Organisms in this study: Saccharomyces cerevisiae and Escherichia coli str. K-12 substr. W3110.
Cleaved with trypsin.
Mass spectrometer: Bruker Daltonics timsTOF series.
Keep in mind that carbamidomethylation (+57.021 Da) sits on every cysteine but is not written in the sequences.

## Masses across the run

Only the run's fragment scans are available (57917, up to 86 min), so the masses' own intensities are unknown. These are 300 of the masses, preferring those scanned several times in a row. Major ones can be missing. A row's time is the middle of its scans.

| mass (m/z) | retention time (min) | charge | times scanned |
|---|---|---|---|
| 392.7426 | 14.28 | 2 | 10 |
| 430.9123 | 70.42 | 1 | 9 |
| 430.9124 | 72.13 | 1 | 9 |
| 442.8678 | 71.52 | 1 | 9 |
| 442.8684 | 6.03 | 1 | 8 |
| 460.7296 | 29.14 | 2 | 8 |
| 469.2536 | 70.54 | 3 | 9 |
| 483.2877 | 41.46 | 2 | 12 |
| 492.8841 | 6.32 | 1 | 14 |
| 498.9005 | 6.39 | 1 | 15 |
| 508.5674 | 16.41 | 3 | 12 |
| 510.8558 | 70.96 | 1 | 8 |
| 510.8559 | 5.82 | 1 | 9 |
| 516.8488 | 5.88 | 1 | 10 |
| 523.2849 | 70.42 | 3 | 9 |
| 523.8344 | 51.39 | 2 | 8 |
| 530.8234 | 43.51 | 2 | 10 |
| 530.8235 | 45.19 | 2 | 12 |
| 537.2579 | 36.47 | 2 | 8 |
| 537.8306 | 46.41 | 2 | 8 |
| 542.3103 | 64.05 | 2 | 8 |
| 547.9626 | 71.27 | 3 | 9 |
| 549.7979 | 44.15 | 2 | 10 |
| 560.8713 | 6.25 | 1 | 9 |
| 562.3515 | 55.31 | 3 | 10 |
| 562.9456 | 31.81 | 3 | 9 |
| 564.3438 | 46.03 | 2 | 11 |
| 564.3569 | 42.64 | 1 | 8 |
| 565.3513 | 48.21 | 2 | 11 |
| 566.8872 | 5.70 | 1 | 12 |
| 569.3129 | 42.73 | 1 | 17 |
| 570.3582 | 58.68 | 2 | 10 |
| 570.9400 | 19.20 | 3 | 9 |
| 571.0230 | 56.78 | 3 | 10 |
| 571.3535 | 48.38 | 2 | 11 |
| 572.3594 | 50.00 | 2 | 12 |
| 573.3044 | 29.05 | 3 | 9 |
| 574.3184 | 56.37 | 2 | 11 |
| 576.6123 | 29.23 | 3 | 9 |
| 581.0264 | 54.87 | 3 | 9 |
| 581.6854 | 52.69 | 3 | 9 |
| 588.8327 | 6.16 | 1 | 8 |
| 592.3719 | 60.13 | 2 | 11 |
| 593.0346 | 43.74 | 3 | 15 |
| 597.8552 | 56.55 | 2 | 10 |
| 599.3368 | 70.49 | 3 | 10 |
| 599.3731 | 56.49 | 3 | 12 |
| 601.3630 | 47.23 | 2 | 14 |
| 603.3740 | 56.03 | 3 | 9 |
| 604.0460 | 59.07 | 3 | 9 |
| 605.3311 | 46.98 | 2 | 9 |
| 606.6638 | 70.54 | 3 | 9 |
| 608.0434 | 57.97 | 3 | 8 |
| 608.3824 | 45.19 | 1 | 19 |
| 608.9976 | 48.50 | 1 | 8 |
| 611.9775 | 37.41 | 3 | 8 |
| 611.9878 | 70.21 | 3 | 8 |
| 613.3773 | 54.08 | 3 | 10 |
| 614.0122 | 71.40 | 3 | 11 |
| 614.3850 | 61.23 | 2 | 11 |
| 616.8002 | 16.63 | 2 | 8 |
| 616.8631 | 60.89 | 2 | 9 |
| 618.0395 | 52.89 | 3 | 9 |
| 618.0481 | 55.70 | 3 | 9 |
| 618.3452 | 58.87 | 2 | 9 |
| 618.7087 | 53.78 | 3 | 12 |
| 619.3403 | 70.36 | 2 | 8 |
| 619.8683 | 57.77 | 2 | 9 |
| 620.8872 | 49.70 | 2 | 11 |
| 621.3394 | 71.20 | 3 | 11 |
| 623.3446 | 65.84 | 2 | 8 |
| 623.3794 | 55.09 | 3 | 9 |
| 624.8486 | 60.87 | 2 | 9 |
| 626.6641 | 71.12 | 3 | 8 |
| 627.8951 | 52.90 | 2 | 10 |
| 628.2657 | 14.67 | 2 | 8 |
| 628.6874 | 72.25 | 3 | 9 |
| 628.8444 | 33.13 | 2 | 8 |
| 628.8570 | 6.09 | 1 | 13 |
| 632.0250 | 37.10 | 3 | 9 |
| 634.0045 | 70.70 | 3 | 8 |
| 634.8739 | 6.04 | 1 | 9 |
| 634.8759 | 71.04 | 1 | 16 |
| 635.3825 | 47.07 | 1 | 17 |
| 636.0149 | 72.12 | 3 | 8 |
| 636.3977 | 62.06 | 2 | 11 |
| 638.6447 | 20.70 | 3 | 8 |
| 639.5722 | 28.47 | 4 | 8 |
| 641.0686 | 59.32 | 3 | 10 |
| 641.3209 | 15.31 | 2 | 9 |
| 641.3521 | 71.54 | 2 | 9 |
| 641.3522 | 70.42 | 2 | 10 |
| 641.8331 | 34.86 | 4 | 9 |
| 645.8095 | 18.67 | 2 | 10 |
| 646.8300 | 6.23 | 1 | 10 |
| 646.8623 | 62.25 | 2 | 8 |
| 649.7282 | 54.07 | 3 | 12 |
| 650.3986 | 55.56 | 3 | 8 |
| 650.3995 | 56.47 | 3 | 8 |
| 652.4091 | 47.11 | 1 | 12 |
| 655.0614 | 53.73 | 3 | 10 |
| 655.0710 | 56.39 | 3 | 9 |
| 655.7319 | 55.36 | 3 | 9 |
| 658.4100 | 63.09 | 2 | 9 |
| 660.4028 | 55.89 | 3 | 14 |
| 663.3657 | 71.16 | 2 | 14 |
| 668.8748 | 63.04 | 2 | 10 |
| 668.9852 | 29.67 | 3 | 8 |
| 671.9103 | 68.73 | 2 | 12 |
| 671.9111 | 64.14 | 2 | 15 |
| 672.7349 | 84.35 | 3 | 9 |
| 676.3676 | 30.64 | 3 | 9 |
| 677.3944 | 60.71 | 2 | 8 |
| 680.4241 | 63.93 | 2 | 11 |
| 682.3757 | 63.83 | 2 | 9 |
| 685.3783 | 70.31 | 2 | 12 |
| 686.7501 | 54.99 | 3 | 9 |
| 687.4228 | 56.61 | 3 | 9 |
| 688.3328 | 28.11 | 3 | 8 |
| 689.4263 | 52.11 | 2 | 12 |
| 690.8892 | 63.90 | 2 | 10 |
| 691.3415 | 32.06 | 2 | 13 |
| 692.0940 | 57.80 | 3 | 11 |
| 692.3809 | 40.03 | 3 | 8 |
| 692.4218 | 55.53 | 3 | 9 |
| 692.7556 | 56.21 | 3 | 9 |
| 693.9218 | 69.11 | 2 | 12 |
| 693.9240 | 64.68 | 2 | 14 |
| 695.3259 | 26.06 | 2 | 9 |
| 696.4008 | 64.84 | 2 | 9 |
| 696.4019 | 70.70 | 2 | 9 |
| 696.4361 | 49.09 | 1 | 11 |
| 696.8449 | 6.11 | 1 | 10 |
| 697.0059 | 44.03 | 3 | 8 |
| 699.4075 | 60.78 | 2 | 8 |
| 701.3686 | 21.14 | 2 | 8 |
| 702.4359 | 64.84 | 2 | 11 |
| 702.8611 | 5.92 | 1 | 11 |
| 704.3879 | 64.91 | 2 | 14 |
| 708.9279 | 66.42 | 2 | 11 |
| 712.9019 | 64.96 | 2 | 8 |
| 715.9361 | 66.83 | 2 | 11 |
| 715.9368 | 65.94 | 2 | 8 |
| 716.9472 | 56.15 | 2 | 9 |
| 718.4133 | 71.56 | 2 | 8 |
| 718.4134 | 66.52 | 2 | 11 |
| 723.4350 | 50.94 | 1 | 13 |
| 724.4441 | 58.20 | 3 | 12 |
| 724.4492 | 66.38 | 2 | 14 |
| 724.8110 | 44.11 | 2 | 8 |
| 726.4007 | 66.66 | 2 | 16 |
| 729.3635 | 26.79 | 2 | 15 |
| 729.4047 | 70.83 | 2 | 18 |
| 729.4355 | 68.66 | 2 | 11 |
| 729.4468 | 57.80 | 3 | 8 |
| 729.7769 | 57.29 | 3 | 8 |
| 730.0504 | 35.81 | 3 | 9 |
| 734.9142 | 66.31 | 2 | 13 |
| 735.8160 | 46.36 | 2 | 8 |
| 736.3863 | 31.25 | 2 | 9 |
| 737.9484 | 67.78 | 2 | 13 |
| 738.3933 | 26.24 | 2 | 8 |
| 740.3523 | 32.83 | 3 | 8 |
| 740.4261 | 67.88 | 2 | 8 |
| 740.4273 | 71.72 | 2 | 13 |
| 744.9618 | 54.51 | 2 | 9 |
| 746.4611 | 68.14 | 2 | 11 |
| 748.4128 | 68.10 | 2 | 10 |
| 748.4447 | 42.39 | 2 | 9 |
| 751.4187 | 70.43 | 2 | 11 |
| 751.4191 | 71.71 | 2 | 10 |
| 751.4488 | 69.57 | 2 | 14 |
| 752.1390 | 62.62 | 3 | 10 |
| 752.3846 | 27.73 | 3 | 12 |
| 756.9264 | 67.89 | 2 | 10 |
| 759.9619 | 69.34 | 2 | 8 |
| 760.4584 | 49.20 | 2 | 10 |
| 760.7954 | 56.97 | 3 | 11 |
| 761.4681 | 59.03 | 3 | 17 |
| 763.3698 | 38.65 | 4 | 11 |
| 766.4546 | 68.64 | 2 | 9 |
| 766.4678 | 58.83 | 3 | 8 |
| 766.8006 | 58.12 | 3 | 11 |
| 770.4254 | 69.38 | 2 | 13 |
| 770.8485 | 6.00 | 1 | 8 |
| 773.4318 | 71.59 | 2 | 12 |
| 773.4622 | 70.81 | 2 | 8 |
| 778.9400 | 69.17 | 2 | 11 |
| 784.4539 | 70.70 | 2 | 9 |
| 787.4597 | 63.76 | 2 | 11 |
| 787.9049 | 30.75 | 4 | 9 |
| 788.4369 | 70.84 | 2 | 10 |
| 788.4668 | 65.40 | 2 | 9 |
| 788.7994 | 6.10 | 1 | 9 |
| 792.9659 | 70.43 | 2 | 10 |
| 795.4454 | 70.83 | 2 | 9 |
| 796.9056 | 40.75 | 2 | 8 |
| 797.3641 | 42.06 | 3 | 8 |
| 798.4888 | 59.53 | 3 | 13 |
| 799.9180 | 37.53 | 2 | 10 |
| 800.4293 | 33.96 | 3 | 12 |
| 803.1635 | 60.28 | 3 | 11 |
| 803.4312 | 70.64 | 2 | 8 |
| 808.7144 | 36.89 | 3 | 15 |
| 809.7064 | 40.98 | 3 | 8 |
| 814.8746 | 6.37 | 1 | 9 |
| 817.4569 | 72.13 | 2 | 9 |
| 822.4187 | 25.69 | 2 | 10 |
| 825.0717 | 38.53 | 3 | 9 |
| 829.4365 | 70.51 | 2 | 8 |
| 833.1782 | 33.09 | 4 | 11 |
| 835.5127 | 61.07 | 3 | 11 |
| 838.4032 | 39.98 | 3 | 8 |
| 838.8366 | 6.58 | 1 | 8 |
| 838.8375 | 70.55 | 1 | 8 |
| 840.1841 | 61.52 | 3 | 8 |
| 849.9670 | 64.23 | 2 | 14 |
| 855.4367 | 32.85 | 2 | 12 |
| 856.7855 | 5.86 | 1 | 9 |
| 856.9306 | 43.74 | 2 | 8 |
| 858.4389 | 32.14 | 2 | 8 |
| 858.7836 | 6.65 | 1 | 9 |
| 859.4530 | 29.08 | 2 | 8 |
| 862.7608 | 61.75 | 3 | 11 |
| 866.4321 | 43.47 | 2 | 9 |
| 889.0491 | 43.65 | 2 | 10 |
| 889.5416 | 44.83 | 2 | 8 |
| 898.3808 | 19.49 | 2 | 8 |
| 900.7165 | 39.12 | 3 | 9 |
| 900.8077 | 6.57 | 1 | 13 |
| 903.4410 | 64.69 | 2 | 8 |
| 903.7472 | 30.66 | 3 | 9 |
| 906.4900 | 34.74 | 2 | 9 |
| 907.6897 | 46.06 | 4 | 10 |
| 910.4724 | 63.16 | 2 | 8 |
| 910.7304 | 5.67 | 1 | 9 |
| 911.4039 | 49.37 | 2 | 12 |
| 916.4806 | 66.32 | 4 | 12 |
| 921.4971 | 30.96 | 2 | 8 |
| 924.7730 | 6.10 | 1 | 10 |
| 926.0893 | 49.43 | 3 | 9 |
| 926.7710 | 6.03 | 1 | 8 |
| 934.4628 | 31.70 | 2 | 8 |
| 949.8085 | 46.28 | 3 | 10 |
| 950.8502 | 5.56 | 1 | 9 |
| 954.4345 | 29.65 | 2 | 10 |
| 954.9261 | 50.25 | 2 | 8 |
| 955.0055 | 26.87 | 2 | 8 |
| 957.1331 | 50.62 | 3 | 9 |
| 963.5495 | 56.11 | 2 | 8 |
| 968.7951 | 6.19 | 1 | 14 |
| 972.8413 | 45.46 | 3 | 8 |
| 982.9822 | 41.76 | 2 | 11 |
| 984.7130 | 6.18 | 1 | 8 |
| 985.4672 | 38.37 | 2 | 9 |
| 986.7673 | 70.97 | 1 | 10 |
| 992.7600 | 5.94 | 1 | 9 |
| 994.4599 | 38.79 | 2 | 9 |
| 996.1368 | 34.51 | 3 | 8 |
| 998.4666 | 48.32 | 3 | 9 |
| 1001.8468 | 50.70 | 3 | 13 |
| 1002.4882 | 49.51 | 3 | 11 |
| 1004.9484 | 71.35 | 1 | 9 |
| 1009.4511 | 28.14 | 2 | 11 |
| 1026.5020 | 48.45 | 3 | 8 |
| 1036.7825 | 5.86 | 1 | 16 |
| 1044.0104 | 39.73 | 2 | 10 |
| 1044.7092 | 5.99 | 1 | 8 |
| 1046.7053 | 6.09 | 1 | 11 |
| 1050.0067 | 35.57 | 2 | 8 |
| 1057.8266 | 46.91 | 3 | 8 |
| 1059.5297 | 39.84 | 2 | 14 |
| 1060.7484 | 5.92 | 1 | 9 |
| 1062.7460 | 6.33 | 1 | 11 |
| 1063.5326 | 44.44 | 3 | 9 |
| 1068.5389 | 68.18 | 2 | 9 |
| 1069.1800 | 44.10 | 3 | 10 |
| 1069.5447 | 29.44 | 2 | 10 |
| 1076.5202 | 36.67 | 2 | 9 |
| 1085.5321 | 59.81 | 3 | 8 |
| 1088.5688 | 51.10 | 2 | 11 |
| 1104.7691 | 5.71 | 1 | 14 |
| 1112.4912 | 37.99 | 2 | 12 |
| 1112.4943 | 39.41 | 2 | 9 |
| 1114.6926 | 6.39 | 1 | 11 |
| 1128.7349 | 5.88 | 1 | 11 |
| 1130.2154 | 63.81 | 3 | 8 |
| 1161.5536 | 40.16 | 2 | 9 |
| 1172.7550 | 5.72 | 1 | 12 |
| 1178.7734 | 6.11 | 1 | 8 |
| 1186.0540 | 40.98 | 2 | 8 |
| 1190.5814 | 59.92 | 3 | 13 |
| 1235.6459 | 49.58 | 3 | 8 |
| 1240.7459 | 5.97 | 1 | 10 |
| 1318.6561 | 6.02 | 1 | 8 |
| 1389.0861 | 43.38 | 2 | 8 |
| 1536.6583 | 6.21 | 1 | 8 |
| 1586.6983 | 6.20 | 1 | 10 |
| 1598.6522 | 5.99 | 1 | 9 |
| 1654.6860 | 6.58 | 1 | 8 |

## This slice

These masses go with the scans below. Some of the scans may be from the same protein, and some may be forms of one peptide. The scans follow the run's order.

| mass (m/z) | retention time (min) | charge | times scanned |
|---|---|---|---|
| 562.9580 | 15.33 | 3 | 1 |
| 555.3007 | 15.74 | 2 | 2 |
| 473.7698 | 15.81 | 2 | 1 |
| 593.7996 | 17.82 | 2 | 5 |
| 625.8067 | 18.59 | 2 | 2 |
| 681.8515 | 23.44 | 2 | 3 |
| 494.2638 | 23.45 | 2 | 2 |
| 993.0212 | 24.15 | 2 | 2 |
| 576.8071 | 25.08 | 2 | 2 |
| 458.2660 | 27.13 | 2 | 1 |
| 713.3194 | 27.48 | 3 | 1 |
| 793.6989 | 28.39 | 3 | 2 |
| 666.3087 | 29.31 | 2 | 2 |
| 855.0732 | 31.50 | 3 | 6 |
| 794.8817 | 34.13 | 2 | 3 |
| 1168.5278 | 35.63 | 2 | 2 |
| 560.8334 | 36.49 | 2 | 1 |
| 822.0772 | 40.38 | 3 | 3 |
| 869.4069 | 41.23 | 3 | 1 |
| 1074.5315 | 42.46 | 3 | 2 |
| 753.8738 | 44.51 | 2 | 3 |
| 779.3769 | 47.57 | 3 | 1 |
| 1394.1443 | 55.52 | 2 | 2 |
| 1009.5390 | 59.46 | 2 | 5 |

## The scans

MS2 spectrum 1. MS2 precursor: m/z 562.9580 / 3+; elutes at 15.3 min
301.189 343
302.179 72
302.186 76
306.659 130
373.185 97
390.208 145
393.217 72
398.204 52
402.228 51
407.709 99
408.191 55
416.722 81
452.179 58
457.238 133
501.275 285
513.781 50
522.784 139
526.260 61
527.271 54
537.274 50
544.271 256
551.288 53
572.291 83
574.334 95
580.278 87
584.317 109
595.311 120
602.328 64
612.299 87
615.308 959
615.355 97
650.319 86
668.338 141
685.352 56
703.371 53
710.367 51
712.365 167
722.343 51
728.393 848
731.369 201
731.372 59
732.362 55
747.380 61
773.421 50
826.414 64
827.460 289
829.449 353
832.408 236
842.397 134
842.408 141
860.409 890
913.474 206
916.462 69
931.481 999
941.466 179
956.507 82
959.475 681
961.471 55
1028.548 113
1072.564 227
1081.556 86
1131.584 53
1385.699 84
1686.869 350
Hits:
1. SREKTEEVIAENPGK	high
From: 6-phosphogluconate dehydrogenase, decarboxylating (gnd, P00350)
Explained peaks: 301.189 y3+ +PGK; 544.271 y5+ +EN; 615.308 y6+ +A; 728.393 y7+ +I; 827.460 y8+ +V; 956.507 y9+ +E; 373.185 b3+ +SRE; 501.275 b4+ +K; 602.328 b5+ +T; 731.369 b6+ +E; 860.409 b7+ +E; 959.475 b8+ +V; 1072.564 b9+ +I; 398.204 y4-NH3+; 526.260 y5-H2O+; 584.317 b5-H2O+; 842.397 b7-H2O+; 941.466 b8-H2O+; 574.334 a5+; 703.371 a6+; 931.481 a8+; 1686.869 precursor+

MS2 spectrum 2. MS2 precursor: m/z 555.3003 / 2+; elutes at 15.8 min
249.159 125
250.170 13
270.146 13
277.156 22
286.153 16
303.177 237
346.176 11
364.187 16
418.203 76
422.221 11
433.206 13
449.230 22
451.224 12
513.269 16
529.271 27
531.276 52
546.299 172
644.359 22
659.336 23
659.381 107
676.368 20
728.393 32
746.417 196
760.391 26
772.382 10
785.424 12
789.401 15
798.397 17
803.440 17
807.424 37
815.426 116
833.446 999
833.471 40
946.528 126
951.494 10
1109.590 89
Hits:
1. YISSLKDQR	high
From: 6-phosphogluconate dehydrogenase, decarboxylating (gnd, P00350)
Explained peaks: 303.177 y2+ +QR; 418.203 y3+ +D; 546.299 y4+ +K; 659.381 y5+ +L; 746.417 y6+ +S; 833.446 y7+ +S; 946.528 y8+ +I; 277.156 b2+ +YI; 364.187 b3+ +S; 451.224 b4+ +S; 807.424 b7+ +LKD; 286.153 y2-NH3+; 529.271 y4-NH3+; 728.393 y6-H2O+; 815.426 y7-H2O+; 346.176 b3-H2O+; 433.206 b4-H2O+; 789.401 b7-H2O+; 249.159 a2+; 1109.590 precursor+

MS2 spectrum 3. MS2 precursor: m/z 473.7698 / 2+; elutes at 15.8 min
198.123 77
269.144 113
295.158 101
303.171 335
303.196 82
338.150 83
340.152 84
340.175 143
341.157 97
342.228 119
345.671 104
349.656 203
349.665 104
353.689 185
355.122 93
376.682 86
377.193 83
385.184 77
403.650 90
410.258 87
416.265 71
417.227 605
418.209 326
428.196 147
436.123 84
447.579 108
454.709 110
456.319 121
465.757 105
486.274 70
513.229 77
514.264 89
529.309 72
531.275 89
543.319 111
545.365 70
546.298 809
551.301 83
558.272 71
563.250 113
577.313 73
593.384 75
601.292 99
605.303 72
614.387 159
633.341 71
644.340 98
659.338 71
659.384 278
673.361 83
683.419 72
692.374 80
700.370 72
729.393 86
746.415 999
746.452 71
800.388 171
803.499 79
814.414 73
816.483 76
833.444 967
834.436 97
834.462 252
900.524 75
Against scan 2, this peptide measures about 163.06 Da lighter. The peaks in common include scan 2's y3+, y4+, y5+, y6+ and y7+.
Hits:
1. ISSLKDQR	high
From: 6-phosphogluconate dehydrogenase, decarboxylating (gnd, P00350)
Explained peaks: 418.209 y3+ +DQR; 546.298 y4+ +K; 659.384 y5+ +L; 746.415 y6+ +S; 833.444 y7+ +S; 417.227 y7++; 729.393 y6-NH3+

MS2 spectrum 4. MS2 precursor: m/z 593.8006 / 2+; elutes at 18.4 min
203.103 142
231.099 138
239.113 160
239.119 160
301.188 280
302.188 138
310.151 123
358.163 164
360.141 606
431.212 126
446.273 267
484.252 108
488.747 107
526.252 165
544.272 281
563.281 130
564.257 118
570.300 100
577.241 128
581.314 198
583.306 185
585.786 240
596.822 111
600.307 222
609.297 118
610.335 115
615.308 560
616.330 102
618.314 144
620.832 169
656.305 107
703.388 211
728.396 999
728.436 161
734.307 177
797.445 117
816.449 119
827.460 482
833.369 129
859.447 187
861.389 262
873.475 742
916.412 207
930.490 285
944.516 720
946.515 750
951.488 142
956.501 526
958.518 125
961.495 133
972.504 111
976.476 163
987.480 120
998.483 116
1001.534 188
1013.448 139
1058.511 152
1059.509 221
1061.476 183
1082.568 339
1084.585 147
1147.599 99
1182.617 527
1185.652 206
Relative to scan 1, this peptide measures about 500.27 Da lighter. Recurring here: that scan's y3+, y5+, y6+, y7+, y8+ and y9+. Moved by the same mass: that scan's b6+ to 231.099 (b2+ here), b7+ to 360.141 (b3+ here).
Hits:
1. TEEVIAENPGK	high
From: 6-phosphogluconate dehydrogenase, decarboxylating (gnd, P00350)
Explained peaks: 301.188 y3+ +PGK; 544.272 y5+ +EN; 615.308 y6+ +A; 728.396 y7+ +I; 827.460 y8+ +V; 956.501 y9+ +E; 231.099 b2+ +TE; 360.141 b3+ +E; 526.252 y5-H2O+; 203.103 a2+; 358.163 int EEV

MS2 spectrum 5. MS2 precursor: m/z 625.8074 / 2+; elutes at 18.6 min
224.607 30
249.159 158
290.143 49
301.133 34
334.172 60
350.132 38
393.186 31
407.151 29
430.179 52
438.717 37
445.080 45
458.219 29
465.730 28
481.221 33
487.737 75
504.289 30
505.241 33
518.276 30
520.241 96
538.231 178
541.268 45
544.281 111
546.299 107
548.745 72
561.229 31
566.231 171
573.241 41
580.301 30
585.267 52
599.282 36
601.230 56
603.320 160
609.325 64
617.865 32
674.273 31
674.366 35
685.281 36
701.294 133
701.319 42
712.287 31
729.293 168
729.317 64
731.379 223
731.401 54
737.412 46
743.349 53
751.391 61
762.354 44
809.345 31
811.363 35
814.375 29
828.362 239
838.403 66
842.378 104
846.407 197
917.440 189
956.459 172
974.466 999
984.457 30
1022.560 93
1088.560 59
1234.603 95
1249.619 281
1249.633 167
Hits:
1. YIGADGAGHYVK	high
From: 6-phosphogluconate dehydrogenase, decarboxylating (gnd, P00350)
Explained peaks: 546.299 y4+; 603.320 y5+ +G; 674.366 y6+ +A; 731.379 y7+ +G; 846.407 y8+ +D; 917.440 y9+ +A; 974.466 y10+ +G; 487.737 y10++; 544.281 y11++ +I; 334.172 b3+ +YIG; 520.241 b5+ +AD; 842.378 b9+; 956.459 y10-H2O+; 249.159 a2+

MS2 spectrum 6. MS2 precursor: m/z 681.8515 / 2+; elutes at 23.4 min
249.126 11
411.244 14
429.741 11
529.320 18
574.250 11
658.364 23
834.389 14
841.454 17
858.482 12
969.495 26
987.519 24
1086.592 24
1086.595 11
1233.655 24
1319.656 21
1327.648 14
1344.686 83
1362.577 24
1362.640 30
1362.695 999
Hits:
1. EFVESLETPRR	high
From: 6-phosphogluconate dehydrogenase, decarboxylating (gnd, P00350)
Explained peaks: 529.320 y4+; 658.364 y5+ +E; 858.482 y7+ +SL; 429.741 y7++; 987.519 y8+ +E; 1086.592 y9+ +V; 1233.655 y10+ +F; 834.389 b7+; 411.244 y3-NH3+; 841.454 y7-NH3+; 574.250 b5-H2O+; 249.126 a2+; 1362.695 precursor+

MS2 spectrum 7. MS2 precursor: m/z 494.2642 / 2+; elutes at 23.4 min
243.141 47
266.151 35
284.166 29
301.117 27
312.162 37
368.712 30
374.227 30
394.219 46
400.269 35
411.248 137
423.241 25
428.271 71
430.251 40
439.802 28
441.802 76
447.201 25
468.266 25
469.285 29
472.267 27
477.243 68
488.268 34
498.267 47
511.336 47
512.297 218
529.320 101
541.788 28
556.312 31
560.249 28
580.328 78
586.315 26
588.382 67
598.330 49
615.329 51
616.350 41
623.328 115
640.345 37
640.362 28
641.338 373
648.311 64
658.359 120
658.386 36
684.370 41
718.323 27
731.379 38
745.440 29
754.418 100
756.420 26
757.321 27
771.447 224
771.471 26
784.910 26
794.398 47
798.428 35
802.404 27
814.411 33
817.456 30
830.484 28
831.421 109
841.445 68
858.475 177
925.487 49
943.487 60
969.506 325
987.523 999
Against scan 6, the neutral mass is about 375.17 Da lighter. Shared peaks include scan 6's y4+, y5+ and y7+.
Hits:
1. ESLETPRR	high
From: 6-phosphogluconate dehydrogenase, decarboxylating (gnd, P00350)
Explained peaks: 428.271 y3+ +PRR; 529.320 y4+ +T; 658.359 y5+ +E; 771.447 y6+ +L; 858.475 y7+ +S; 560.249 b5+; 411.248 y3-NH3+; 512.297 y4-NH3+; 640.345 y5-H2O+; 641.338 y5-NH3+; 754.418 y6-NH3+; 841.445 y7-NH3+; 987.523 precursor+

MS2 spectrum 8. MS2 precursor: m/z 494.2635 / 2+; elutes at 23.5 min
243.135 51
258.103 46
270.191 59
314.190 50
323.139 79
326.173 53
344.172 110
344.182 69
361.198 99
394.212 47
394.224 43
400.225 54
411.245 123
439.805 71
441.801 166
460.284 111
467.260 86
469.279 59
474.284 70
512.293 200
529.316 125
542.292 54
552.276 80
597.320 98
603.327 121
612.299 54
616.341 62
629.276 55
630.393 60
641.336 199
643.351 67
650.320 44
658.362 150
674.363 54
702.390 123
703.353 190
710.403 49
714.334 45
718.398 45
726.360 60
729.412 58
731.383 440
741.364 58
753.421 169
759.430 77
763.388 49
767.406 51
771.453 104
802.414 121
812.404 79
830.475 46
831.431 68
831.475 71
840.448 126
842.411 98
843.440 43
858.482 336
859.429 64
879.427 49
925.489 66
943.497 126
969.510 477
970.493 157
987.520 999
The same precursor as scan 7 and at about the same time. The peaks in common include that scan's y4+, y5+, y6+ and y7+.
Hits:
1. ESLETPRR	high
From: 6-phosphogluconate dehydrogenase, decarboxylating (gnd, P00350)
Explained peaks: 529.316 y4+; 658.362 y5+ +E; 771.453 y6+ +L; 858.482 y7+ +S; 314.190 y2-NH3+; 411.245 y3-NH3+; 512.293 y4-NH3+; 641.336 y5-NH3+; 987.520 precursor+

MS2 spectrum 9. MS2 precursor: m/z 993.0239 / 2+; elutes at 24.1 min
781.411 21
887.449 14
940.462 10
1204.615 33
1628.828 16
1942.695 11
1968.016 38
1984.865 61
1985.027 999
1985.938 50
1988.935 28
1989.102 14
Hits:
1. VLSGPQAQPAGDKAEFIEK	low
From: 6-phosphogluconate dehydrogenase, decarboxylating (gnd, P00350), if the peptide is right
Explained peaks: 1204.615 y11+; 1628.828 y15+; 781.411 b8+; 1985.027 precursor+

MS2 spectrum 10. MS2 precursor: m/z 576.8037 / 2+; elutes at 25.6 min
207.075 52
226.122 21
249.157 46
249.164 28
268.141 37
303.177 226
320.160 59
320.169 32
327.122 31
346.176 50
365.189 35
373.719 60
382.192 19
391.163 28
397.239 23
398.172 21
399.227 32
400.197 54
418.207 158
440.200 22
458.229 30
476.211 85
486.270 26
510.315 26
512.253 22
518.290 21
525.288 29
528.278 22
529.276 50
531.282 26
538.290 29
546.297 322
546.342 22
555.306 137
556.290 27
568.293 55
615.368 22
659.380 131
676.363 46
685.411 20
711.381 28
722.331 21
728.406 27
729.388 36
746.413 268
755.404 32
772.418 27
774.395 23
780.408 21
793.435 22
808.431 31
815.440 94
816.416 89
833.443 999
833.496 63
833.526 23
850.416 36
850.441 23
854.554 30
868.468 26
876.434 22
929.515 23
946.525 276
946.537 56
Relative to scan 2, the neutral mass is about 43.01 Da heavier. Shared peaks include scan 2's y2+, y3+, y4+, y5+, y6+, y7+ and y8+. Shifted by that mass: scan 2's b2+ to 320.160, b7+ to 850.441.
Hits:
1. (carb)-YISSLKDQR	fairly high
From: 6-phosphogluconate dehydrogenase, decarboxylating (gnd, P00350)
Explained peaks: 303.177 y2+ +QR; 418.207 y3+ +D; 546.297 y4+ +K; 659.380 y5+ +L; 746.413 y6+ +S; 833.443 y7+ +S; 946.537 y8+ +I; 207.075 b1+ +(carb)-Y; 320.160 b2+ +I; 850.441 b7+; 400.197 y3-H2O+; 529.276 y4-NH3+; 728.406 y6-H2O+; 729.388 y6-NH3+; 815.440 y7-H2O+; 816.416 y7-NH3+; 929.515 y8-NH3+; 476.211 b4-H2O+; 568.293 precursor-NH3++

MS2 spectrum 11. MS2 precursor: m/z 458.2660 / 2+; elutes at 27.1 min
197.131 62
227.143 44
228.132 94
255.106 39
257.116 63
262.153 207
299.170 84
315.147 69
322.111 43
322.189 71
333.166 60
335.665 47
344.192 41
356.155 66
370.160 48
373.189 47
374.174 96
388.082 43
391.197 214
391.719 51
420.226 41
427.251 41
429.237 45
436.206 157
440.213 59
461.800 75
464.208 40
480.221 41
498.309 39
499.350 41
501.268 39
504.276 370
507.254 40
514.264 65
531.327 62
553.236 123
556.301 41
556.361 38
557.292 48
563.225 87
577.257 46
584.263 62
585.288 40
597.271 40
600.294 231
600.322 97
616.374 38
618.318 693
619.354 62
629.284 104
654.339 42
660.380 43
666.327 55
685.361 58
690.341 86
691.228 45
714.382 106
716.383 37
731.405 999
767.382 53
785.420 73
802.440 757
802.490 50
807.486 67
Hits:
1. LALNIESR	high
From: 6-phosphogluconate dehydrogenase, decarboxylating (gnd, P00350)
Explained peaks: 262.153 y2+ +SR; 391.197 y3+ +E; 504.276 y4+ +I; 618.318 y5+ +N; 731.405 y6+ +L; 802.440 y7+ +A; 373.189 y3-H2O+; 374.174 y3-NH3+; 714.382 y6-NH3+; 785.420 y7-NH3+; 228.132 int LN; 299.170 int ALN

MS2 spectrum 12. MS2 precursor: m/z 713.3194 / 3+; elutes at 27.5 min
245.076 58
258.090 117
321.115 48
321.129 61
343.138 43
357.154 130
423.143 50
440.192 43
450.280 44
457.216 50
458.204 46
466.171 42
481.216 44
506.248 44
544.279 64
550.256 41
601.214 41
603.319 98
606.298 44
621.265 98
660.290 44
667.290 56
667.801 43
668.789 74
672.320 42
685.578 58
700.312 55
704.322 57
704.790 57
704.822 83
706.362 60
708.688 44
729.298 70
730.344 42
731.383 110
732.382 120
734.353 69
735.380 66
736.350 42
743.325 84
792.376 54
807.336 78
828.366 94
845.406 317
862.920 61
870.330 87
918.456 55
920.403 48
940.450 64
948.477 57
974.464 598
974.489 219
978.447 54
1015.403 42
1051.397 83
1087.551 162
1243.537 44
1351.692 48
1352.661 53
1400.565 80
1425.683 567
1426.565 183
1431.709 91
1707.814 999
Compared with scan 5, this peptide measures about 887.34 Da heavier. The peaks in common include that scan's y5+, y7+, y10+ and y11++.
Hits:
1. EDGEPCVTYIGADGAGHYVK	fairly high
From: 6-phosphogluconate dehydrogenase, decarboxylating (gnd, P00350)
Explained peaks: 603.319 y5+; 731.383 y7+ +GA; 974.464 y10+ +GAD; 1087.551 y11+ +I; 544.279 y11++; 1707.814 y16+; 245.076 b2+ +ED; 1051.397 b9+; 845.406 y16-H2O++; 870.330 b8-H2O+; 457.216 int GHYV; 458.204 int PCVT; 621.265 int PCVTY; 734.353 int PCVTYI

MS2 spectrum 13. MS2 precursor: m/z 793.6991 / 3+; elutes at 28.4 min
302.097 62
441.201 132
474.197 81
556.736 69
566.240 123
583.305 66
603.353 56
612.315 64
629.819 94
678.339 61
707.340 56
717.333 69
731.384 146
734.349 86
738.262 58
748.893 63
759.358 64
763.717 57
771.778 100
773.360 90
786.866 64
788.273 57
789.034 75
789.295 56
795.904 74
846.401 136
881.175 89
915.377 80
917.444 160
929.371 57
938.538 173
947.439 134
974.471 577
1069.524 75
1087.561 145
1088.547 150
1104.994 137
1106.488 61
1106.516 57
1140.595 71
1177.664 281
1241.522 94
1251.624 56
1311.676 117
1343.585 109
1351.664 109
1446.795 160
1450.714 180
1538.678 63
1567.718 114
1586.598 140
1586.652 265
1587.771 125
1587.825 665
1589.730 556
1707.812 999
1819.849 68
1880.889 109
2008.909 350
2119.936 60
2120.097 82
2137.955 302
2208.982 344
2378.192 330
Against scan 12, the neutral mass is about 241.14 Da heavier. Shared peaks include that scan's y7+, y10+, y11+ and y16+.
Hits:
1. AVAEDGEPCVTYIGADGAGHYVK	high
From: 6-phosphogluconate dehydrogenase, decarboxylating (gnd, P00350)
Explained peaks: 731.384 y7+; 846.401 y8+ +D; 917.444 y9+ +A; 974.471 y10+ +G; 1087.561 y11+ +I; 1351.664 y13+ +TY; 1450.714 y14+ +V; 1707.812 y16+ +PC; 947.439 y18++ +GE; 2008.909 y19+ +D; 2137.955 y20+ +E; 2208.982 y21+ +A; 1104.994 y21++; 929.371 b9+; 1069.524 y11-H2O+; 1819.849 y17-NH3+; 2119.936 y20-H2O+; 302.097 int EDG; 734.349 int PCVTYI

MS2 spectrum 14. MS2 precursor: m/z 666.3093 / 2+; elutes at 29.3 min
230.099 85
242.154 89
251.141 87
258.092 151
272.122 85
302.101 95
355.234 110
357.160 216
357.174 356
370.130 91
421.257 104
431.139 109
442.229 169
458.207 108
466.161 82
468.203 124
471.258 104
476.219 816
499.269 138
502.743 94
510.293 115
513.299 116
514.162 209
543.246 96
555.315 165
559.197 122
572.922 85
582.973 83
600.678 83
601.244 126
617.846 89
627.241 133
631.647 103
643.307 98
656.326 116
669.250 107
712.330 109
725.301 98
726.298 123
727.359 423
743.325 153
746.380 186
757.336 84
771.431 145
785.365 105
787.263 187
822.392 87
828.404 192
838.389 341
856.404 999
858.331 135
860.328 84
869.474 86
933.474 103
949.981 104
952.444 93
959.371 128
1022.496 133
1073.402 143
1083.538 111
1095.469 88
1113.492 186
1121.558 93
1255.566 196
Hits:
1. IAAVAEDGEPCVT	fairly high
From: 6-phosphogluconate dehydrogenase, decarboxylating (gnd, P00350)
Explained peaks: 476.219 y4+; 355.234 b4+; 555.315 b6+ +AE; 727.359 b8+ +DG; 856.404 b9+ +E; 1113.492 b11+ +PC; 458.207 y4-H2O+; 959.371 y9-H2O+; 838.389 b9-H2O+; 1095.469 b11-H2O+; 302.101 int EDG; 357.160 int PCV; 431.139 int EDGE

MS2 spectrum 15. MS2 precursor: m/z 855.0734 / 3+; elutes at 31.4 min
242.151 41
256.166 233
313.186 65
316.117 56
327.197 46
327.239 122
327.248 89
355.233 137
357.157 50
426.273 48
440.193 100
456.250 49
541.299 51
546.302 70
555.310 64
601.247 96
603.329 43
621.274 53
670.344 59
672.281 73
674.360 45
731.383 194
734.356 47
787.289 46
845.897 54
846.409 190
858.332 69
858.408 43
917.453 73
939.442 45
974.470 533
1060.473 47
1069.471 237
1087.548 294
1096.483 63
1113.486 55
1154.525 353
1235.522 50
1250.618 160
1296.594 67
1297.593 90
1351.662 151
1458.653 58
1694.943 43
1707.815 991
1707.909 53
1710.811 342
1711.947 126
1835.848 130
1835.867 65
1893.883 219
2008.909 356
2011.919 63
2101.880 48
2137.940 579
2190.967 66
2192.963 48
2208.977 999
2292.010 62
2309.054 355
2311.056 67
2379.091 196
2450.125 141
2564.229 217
Against scan 13, the neutral mass is about 184.12 Da heavier. Shared peaks include that scan's y9+, y10+, y11+, y13+, y16+, y19+, y20+ and y21+. Shifted by that mass: scan 13's b9+ to 1113.486 (b11+ here).
Hits:
1. IAAVAEDGEPCVTYIGADGAGHYVK	high
From: 6-phosphogluconate dehydrogenase, decarboxylating (gnd, P00350)
Explained peaks: 546.302 y4+; 603.329 y5+ +G; 674.360 y6+ +A; 731.383 y7+ +G; 846.409 y8+ +D; 917.453 y9+ +A; 974.470 y10+ +G; 1087.548 y11+ +I; 1250.618 y12+ +Y; 1351.662 y13+ +T; 1707.815 y16+ +PCV; 1893.883 y18+ +GE; 2008.909 y19+ +D; 2137.940 y20+ +E; 1069.471 y20++; 2208.977 y21+ +A; 1154.525 y22++ +V; 2379.091 y23+ +A; 2450.125 y24+ +A; 256.166 b3+ +IAA; 355.233 b4+ +V; 426.273 b5+ +A; 555.310 b6+ +E; 670.344 b7+ +D; 1113.486 b11+; 845.897 y16-NH3++; 1060.473 y20-H2O++; 2190.967 y21-H2O+; 1096.483 y21-NH3++; 1458.653 b14-H2O+; 327.239 a4+; 242.151 int AAV; 313.186 int AAVA; 357.157 int PCV; 621.274 int PCVTY; 734.356 int PCVTYI

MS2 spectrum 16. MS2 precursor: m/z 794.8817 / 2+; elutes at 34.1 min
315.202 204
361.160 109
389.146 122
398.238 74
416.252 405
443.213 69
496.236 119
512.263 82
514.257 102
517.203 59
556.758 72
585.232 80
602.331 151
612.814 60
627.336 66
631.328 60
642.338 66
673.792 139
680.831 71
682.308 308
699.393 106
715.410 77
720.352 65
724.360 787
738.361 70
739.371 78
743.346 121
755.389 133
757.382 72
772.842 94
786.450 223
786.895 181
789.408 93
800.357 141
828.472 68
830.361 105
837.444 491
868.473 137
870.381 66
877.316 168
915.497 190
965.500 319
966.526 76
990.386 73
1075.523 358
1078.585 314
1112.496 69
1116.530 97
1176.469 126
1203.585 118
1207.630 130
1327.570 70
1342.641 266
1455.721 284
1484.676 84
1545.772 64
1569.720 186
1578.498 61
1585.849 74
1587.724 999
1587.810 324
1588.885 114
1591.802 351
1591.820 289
Hits:
1. IDKEGVFHTEWLD	fairly high
From: 6-phosphogluconate dehydrogenase, decarboxylating (gnd, P00350)
Explained peaks: 800.357 y6+; 680.831 y11++; 642.338 b6+; 789.408 b7+ +F; 514.257 b9++ +HT; 1342.641 b11+ +EW; 1455.721 b12+ +L

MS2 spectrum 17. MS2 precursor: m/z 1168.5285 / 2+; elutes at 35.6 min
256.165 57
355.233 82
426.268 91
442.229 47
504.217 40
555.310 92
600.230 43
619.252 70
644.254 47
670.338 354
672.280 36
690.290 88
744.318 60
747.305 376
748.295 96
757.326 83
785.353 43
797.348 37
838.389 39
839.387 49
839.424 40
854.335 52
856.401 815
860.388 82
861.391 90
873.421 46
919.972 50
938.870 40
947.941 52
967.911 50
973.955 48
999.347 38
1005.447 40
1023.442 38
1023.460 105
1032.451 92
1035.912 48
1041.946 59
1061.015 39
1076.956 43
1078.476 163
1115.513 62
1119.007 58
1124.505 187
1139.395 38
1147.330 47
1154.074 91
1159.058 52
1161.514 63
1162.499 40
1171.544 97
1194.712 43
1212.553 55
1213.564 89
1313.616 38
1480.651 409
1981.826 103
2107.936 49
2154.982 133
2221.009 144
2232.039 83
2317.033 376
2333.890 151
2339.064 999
Compared with scan 15, the neutral mass is about 227.16 Da lighter. Shared peaks include that scan's b3+, b4+, b5+, b6+ and b7+. Moved by the same mass: that scan's y7+ to 504.217 (y5+ here), y8+ to 619.252 (y6+ here), y9+ to 690.290 (y7+ here), y10+ to 747.305 (y8+ here), y11+ to 860.388 (y9+ here).
Hits:
1. IAAVAEDGEPCVTYIGADGAGHY	high
From: 6-phosphogluconate dehydrogenase, decarboxylating (gnd, P00350)
Explained peaks: 504.217 y5+; 619.252 y6+ +D; 690.290 y7+ +A; 747.305 y8+ +G; 860.388 y9+ +I; 1023.460 y10+ +Y; 1124.505 y11+ +T; 1480.651 y14+ +PCV; 1981.826 y19+; 256.165 b3+ +IAA; 355.233 b4+ +V; 426.268 b5+ +A; 555.310 b6+ +E; 670.338 b7+ +D; 856.401 b9+ +GE; 1212.553 b12+ +PCV; 1313.616 b13+ +T; 2154.982 b22+; 672.280 y7-H2O+; 1005.447 y10-H2O+; 838.389 b9-H2O+; 861.391 y9+ iso1

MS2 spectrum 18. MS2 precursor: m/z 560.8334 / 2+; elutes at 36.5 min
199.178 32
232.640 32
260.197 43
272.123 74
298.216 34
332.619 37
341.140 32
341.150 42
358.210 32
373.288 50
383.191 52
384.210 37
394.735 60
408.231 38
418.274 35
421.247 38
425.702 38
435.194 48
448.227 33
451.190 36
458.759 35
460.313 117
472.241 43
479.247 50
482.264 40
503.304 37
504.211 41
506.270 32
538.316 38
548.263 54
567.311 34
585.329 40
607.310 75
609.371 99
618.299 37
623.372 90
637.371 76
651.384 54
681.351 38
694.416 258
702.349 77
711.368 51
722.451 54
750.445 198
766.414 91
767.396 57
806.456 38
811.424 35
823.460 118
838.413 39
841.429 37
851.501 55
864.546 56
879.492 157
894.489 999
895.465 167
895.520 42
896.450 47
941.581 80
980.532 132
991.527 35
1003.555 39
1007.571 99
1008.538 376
Hits:
1. LIAEAYSLLK	high
From: 6-phosphogluconate dehydrogenase, decarboxylating (gnd, P00350)
Explained peaks: 260.197 y2+ +LK; 373.288 y3+ +L; 460.313 y4+ +S; 623.372 y5+ +Y; 694.416 y6+ +A; 823.460 y7+ +E; 894.489 y8+ +A; 1007.571 y9+ +I; 298.216 b3+ +LIA; 199.178 a2+; 272.123 int AEA

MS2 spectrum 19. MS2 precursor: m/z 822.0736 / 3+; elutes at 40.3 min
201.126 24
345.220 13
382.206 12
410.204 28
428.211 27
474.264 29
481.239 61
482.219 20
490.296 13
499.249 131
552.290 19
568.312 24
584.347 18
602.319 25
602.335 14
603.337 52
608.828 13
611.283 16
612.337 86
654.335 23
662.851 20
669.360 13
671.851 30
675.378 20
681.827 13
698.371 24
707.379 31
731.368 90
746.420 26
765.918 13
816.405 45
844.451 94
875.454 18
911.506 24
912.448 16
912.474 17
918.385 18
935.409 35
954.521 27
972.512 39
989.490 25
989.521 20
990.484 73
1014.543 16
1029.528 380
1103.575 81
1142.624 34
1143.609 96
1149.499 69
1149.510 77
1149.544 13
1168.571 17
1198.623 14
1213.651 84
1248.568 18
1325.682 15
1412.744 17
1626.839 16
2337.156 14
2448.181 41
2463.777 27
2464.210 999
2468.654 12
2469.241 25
Hits:
1. KDEDGNYLVDVILDEAANKGTGK	fairly high
From: 6-phosphogluconate dehydrogenase, decarboxylating (gnd, P00350)
Explained peaks: 490.296 y5+; 675.378 y7+ +AN; 746.420 y8+ +A; 875.454 y9+ +E; 990.484 y10+ +D; 1103.575 y11+ +L; 552.290 y11++; 608.828 y12++ +I; 1168.571 y22++; 935.409 b8+; 1149.510 b10+ +VD; 1248.568 b11+ +V; 1198.623 y12-H2O+; 1412.744 y14-H2O+; 918.385 b8-NH3+; 816.405 precursor-NH3+++; 2464.210 precursor+
Likely also present: EVAQAIGQLEQELGR (2+), giving 428.211 b4+; 474.264 y4+; 499.249 b5+; 612.337 b6+; 669.360 b7+; 731.368 y6+; 844.451 y7+; 972.512 y8+; 1029.528 y9+; 1213.651 y11+

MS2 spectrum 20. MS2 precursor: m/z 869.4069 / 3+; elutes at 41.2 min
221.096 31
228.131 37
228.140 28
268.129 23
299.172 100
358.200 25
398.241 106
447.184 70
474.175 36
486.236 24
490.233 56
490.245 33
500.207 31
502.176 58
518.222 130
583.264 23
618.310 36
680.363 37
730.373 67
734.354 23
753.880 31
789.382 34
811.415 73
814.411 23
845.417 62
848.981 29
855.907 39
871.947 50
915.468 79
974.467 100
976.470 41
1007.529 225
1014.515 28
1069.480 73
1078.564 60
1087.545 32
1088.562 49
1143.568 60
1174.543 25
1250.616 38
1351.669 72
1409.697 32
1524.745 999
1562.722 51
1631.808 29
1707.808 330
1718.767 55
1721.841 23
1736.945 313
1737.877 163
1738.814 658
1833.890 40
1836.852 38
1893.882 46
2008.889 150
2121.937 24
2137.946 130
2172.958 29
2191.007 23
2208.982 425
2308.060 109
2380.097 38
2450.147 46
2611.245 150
Against scan 15, the neutral mass is about 43.00 Da heavier. Shared peaks include that scan's y13+, y16+, y18+, y19+, y20+, y20++, y21+ and y24+. Moved by the same mass: that scan's b3+ to 299.172, b4+ to 398.241.
Hits:
1. (carb)-IAAVAEDGEPCVTYIGADGAGHYVK	medium
From: 6-phosphogluconate dehydrogenase, decarboxylating (gnd, P00350), if the peptide is right
Explained peaks: 974.467 y10+; 1087.545 y11+ +I; 1250.616 y12+ +Y; 1351.669 y13+ +T; 1707.808 y16+ +PCV; 1836.852 y17+ +E; 1893.882 y18+ +G; 2008.889 y19+ +D; 2137.946 y20+ +E; 1069.480 y20++; 2208.982 y21+ +A; 2308.060 y22+ +V; 2450.147 y24+ +AA; 228.131 b2+ +(carb)-IA; 299.172 b3+ +A; 398.241 b4+ +V; 845.417 y16-H2O++; 2191.007 y21-H2O+; 734.354 int PCVTYI

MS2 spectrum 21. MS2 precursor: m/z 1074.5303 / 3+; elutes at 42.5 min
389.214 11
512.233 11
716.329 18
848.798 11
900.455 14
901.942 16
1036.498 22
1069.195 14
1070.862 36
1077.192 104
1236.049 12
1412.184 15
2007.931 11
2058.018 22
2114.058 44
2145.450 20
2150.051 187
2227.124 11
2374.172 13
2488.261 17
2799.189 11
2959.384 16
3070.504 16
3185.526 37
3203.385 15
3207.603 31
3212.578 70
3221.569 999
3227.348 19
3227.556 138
Hits:
1. ELSAEGFNFIGTGVSGGEEGALKGPSIMPGGQK	low
From: 6-phosphogluconate dehydrogenase, decarboxylating (gnd, P00350), if the peptide is right
Explained peaks: 389.214 y4+; 900.455 y19++; 2114.058 y23+; 2227.124 y24+ +I; 2374.172 y25+ +F; 2488.261 y26+ +N; 512.233 b5-H2O+; 716.329 b7-H2O+; 3221.569 precursor+

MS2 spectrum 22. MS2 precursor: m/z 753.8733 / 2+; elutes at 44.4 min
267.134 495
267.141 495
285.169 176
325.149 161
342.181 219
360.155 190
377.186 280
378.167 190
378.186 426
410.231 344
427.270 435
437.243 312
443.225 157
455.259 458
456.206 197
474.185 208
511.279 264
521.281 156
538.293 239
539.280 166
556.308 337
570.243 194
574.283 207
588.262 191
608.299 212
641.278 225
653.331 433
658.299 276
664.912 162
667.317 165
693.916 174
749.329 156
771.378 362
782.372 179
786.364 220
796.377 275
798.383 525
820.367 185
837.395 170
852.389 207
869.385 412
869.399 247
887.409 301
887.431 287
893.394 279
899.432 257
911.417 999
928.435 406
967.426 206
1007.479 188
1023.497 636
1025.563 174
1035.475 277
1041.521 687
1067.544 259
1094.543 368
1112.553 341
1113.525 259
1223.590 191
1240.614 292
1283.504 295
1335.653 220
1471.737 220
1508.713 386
Hits:
1. GGLNLTNEELAQTF	high
From: 6-phosphogluconate dehydrogenase, decarboxylating (gnd, P00350)
Explained peaks: 267.134 y2+ +TF; 837.395 y7+; 342.181 b4+; 455.259 b5+ +L; 556.308 b6+ +T; 928.435 b9+ +NEE; 1041.521 b10+ +L; 1112.553 b11+ +A; 1240.614 b12+ +Q; 377.186 y3-H2O+; 378.167 y3-NH3+; 820.367 y7-NH3+; 325.149 b4-NH3+; 538.293 b6-H2O+; 539.280 b6-NH3+; 653.331 b7-NH3+; 782.372 b8-NH3+; 911.417 b9-NH3+; 1023.497 b10-H2O+; 1094.543 b11-H2O+; 1223.590 b12-NH3+; 443.225 int NLTN; 474.185 int TNEE

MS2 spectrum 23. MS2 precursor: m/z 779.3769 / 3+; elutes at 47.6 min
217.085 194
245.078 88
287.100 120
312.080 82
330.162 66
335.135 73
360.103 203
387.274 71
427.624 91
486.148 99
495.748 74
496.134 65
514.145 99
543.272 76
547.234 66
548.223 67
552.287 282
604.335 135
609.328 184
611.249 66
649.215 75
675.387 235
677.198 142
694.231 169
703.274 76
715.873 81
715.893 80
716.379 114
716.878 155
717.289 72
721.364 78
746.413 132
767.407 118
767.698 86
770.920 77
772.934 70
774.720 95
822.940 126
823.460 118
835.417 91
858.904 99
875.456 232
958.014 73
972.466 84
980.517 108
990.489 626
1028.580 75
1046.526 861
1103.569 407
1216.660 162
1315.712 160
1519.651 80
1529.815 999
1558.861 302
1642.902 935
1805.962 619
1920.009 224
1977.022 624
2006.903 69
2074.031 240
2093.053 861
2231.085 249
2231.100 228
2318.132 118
Relative to scan 19, the neutral mass is about 128.09 Da lighter. Recurring here: scan 19's y7+, y8+, y9+, y10+, y11+ and y11++.
Hits:
1. DEDGNYLVDVILDEAANKGTGK	high
From: 6-phosphogluconate dehydrogenase, decarboxylating (gnd, P00350)
Explained peaks: 604.335 y6+; 675.387 y7+ +A; 746.413 y8+ +A; 875.456 y9+ +E; 990.489 y10+ +D; 495.748 y10++; 1103.569 y11+ +L; 552.287 y11++; 1216.660 y12+ +I; 1315.712 y13+ +V; 715.873 y14++ +D; 1529.815 y15+ +V; 1642.902 y16+ +L; 1805.962 y17+ +Y; 1920.009 y18+ +N; 1977.022 y19+ +G; 1046.526 y20++ +D; 245.078 b2+ +DE; 360.103 b3+ +D; 694.231 b6+ +GNY; 972.466 y10-H2O+; 980.517 y19-NH3++; 2074.031 y20-H2O+; 514.145 b5-NH3+; 677.198 b6-NH3+; 217.085 a2+; 287.100 int DGN; 335.135 int GNY; 716.379 y14++ iso1; 716.878 y14++ iso2

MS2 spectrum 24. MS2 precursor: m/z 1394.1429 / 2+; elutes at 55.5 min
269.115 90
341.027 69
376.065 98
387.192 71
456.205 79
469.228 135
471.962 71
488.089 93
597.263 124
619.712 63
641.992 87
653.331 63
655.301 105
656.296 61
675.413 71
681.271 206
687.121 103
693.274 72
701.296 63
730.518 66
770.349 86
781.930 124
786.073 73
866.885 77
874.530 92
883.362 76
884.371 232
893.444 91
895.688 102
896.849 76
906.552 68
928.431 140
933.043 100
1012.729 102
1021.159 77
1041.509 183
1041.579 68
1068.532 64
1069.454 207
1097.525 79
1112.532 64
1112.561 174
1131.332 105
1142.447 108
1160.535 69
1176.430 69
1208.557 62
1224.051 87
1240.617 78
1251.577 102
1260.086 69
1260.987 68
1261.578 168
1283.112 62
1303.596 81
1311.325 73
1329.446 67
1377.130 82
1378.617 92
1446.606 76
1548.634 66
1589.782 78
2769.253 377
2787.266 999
Against scan 22, the neutral mass is about 1280.54 Da heavier. Shared peaks include that scan's b9+, b10+, b11+ and b12+.
Hits:
1. GGLNLTNEELAQTFTEWNNGELSSY	fairly high
From: 6-phosphogluconate dehydrogenase, decarboxylating (gnd, P00350)
Explained peaks: 269.115 y2+ +SY; 469.228 y4+ +LS; 655.301 y6+ +GE; 1069.454 y9+ +WNN; 1446.606 y12+ +FTE; 928.431 b9+; 1041.509 b10+ +L; 1112.561 b11+ +A; 1240.617 b12+ +Q; 1589.782 b15+ +TFT; 653.331 b7-NH3+; 2787.266 precursor+

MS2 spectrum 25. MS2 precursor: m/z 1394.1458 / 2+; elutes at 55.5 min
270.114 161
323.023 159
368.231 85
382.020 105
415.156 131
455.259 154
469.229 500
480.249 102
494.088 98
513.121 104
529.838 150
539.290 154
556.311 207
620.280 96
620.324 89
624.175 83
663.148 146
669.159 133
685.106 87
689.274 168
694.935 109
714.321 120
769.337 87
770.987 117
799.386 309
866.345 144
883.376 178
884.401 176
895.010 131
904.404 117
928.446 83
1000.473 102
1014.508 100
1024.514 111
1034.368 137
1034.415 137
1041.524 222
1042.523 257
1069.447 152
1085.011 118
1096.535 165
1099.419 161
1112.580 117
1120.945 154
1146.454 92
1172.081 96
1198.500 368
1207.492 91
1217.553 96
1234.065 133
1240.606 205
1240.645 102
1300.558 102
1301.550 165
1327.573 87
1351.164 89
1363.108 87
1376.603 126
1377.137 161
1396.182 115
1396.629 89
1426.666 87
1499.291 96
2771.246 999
Same precursor as scan 24 and at about the same time. The peaks in common include scan 24's b9+, b10+, b11+, b12+, y4+ and y9+.
Hits:
1. GGLNLTNEELAQTFTEWNNGELSSY	high
From: 6-phosphogluconate dehydrogenase, decarboxylating (gnd, P00350)
Explained peaks: 469.229 y4+; 769.337 y7+ +NGE; 883.376 y8+ +N; 1069.447 y9+ +W; 1198.500 y10+ +E; 455.259 b5+; 556.311 b6+ +T; 799.386 b8+ +NE; 928.446 b9+ +E; 1041.524 b10+ +L; 1112.580 b11+ +A; 1240.606 b12+ +Q; 866.345 y8-NH3+; 539.290 b6-NH3+; 1024.514 b10-NH3+; 415.156 int NNGE; 1042.523 b10+ iso1

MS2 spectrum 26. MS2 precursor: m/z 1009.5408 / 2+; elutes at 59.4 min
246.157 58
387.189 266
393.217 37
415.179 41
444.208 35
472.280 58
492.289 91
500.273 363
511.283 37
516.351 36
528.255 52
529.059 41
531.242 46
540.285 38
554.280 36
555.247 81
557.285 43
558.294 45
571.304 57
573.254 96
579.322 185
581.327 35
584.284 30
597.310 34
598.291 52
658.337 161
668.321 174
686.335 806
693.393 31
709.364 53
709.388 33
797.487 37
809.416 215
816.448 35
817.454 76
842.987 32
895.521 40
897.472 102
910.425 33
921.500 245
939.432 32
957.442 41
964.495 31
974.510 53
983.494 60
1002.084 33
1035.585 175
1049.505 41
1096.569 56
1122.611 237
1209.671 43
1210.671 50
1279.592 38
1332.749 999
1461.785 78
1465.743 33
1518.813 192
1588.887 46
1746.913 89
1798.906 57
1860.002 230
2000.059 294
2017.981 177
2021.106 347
Hits:
1. SALDLGEPLSLITESVFAR	high
From: 6-phosphogluconate dehydrogenase, decarboxylating (gnd, P00350)
Explained peaks: 246.157 y2+ +AR; 492.289 y4+ +VF; 579.322 y5+ +S; 809.416 y7+ +TE; 1035.585 y9+ +LI; 1122.611 y10+ +S; 1332.749 y12+ +PL; 1461.785 y13+ +E; 1518.813 y14+ +G; 816.448 y15++ +L; 1746.913 y16+ +D; 1860.002 y17+ +L; 387.189 b4+; 500.273 b5+ +L; 557.285 b6+ +G; 686.335 b7+ +E; 983.494 b10+ +PLS; 1096.569 b11+ +L; 1209.671 b12+ +I; 921.500 y17-H2O++; 668.321 b7-H2O+; 658.337 a7+; 415.179 int DLGE; 1210.671 b12+ iso1

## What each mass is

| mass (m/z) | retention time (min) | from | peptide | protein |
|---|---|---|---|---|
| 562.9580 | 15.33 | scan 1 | SREKTEEVIAENPGK | gnd |
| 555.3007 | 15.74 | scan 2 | YISSLKDQR | gnd |
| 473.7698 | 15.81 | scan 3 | ISSLKDQR | gnd |
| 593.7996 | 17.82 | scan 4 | TEEVIAENPGK | gnd |
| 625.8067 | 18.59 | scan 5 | YIGADGAGHYVK | gnd |
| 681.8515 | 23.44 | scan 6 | EFVESLETPRR | gnd |
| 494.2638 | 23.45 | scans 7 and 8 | ESLETPRR | gnd |
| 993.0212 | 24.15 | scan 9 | VLSGPQAQPAGDKAEFIEK (uncertain) | gnd, if the peptide is right |
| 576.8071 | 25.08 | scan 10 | (carb)-YISSLKDQR | gnd |
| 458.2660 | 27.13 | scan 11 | LALNIESR | gnd |
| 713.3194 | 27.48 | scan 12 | EDGEPCVTYIGADGAGHYVK | gnd |
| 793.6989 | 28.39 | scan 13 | AVAEDGEPCVTYIGADGAGHYVK | gnd |
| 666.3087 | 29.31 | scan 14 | IAAVAEDGEPCVT | gnd |
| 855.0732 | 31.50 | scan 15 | IAAVAEDGEPCVTYIGADGAGHYVK | gnd |
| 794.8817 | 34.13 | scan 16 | IDKEGVFHTEWLD | gnd |
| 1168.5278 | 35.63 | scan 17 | IAAVAEDGEPCVTYIGADGAGHY | gnd |
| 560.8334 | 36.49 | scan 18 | LIAEAYSLLK | gnd |
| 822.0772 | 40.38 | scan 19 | KDEDGNYLVDVILDEAANKGTGK | gnd |
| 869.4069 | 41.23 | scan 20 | (carb)-IAAVAEDGEPCVTYIGADGAGHYVK (uncertain) | gnd, if the peptide is right |
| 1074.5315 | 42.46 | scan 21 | ELSAEGFNFIGTGVSGGEEGALKGPSIMPGGQK (uncertain) | gnd, if the peptide is right |
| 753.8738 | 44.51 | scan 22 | GGLNLTNEELAQTF | gnd |
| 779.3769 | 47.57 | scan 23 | DEDGNYLVDVILDEAANKGTGK | gnd |
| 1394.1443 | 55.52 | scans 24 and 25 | GGLNLTNEELAQTFTEWNNGELSSY | gnd |
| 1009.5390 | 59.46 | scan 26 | SALDLGEPLSLITESVFAR | gnd |

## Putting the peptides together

- Scans 1, 2, 3, 4, 5, 6, 7, 8, 10, 11, 12, 13, 14, 15, 16, 17, 18, 19, 22, 23, 24, 25 and 26: 20 peptides of 6-phosphogluconate dehydrogenase, decarboxylating (gnd, P00350). These scans cover residues 18-25, 35-49, 59-69, 159-183, 196-230, 242-264, 269-296 and 456-468 of its 468 residues. Scans 9, 20 and 21 may belong here too.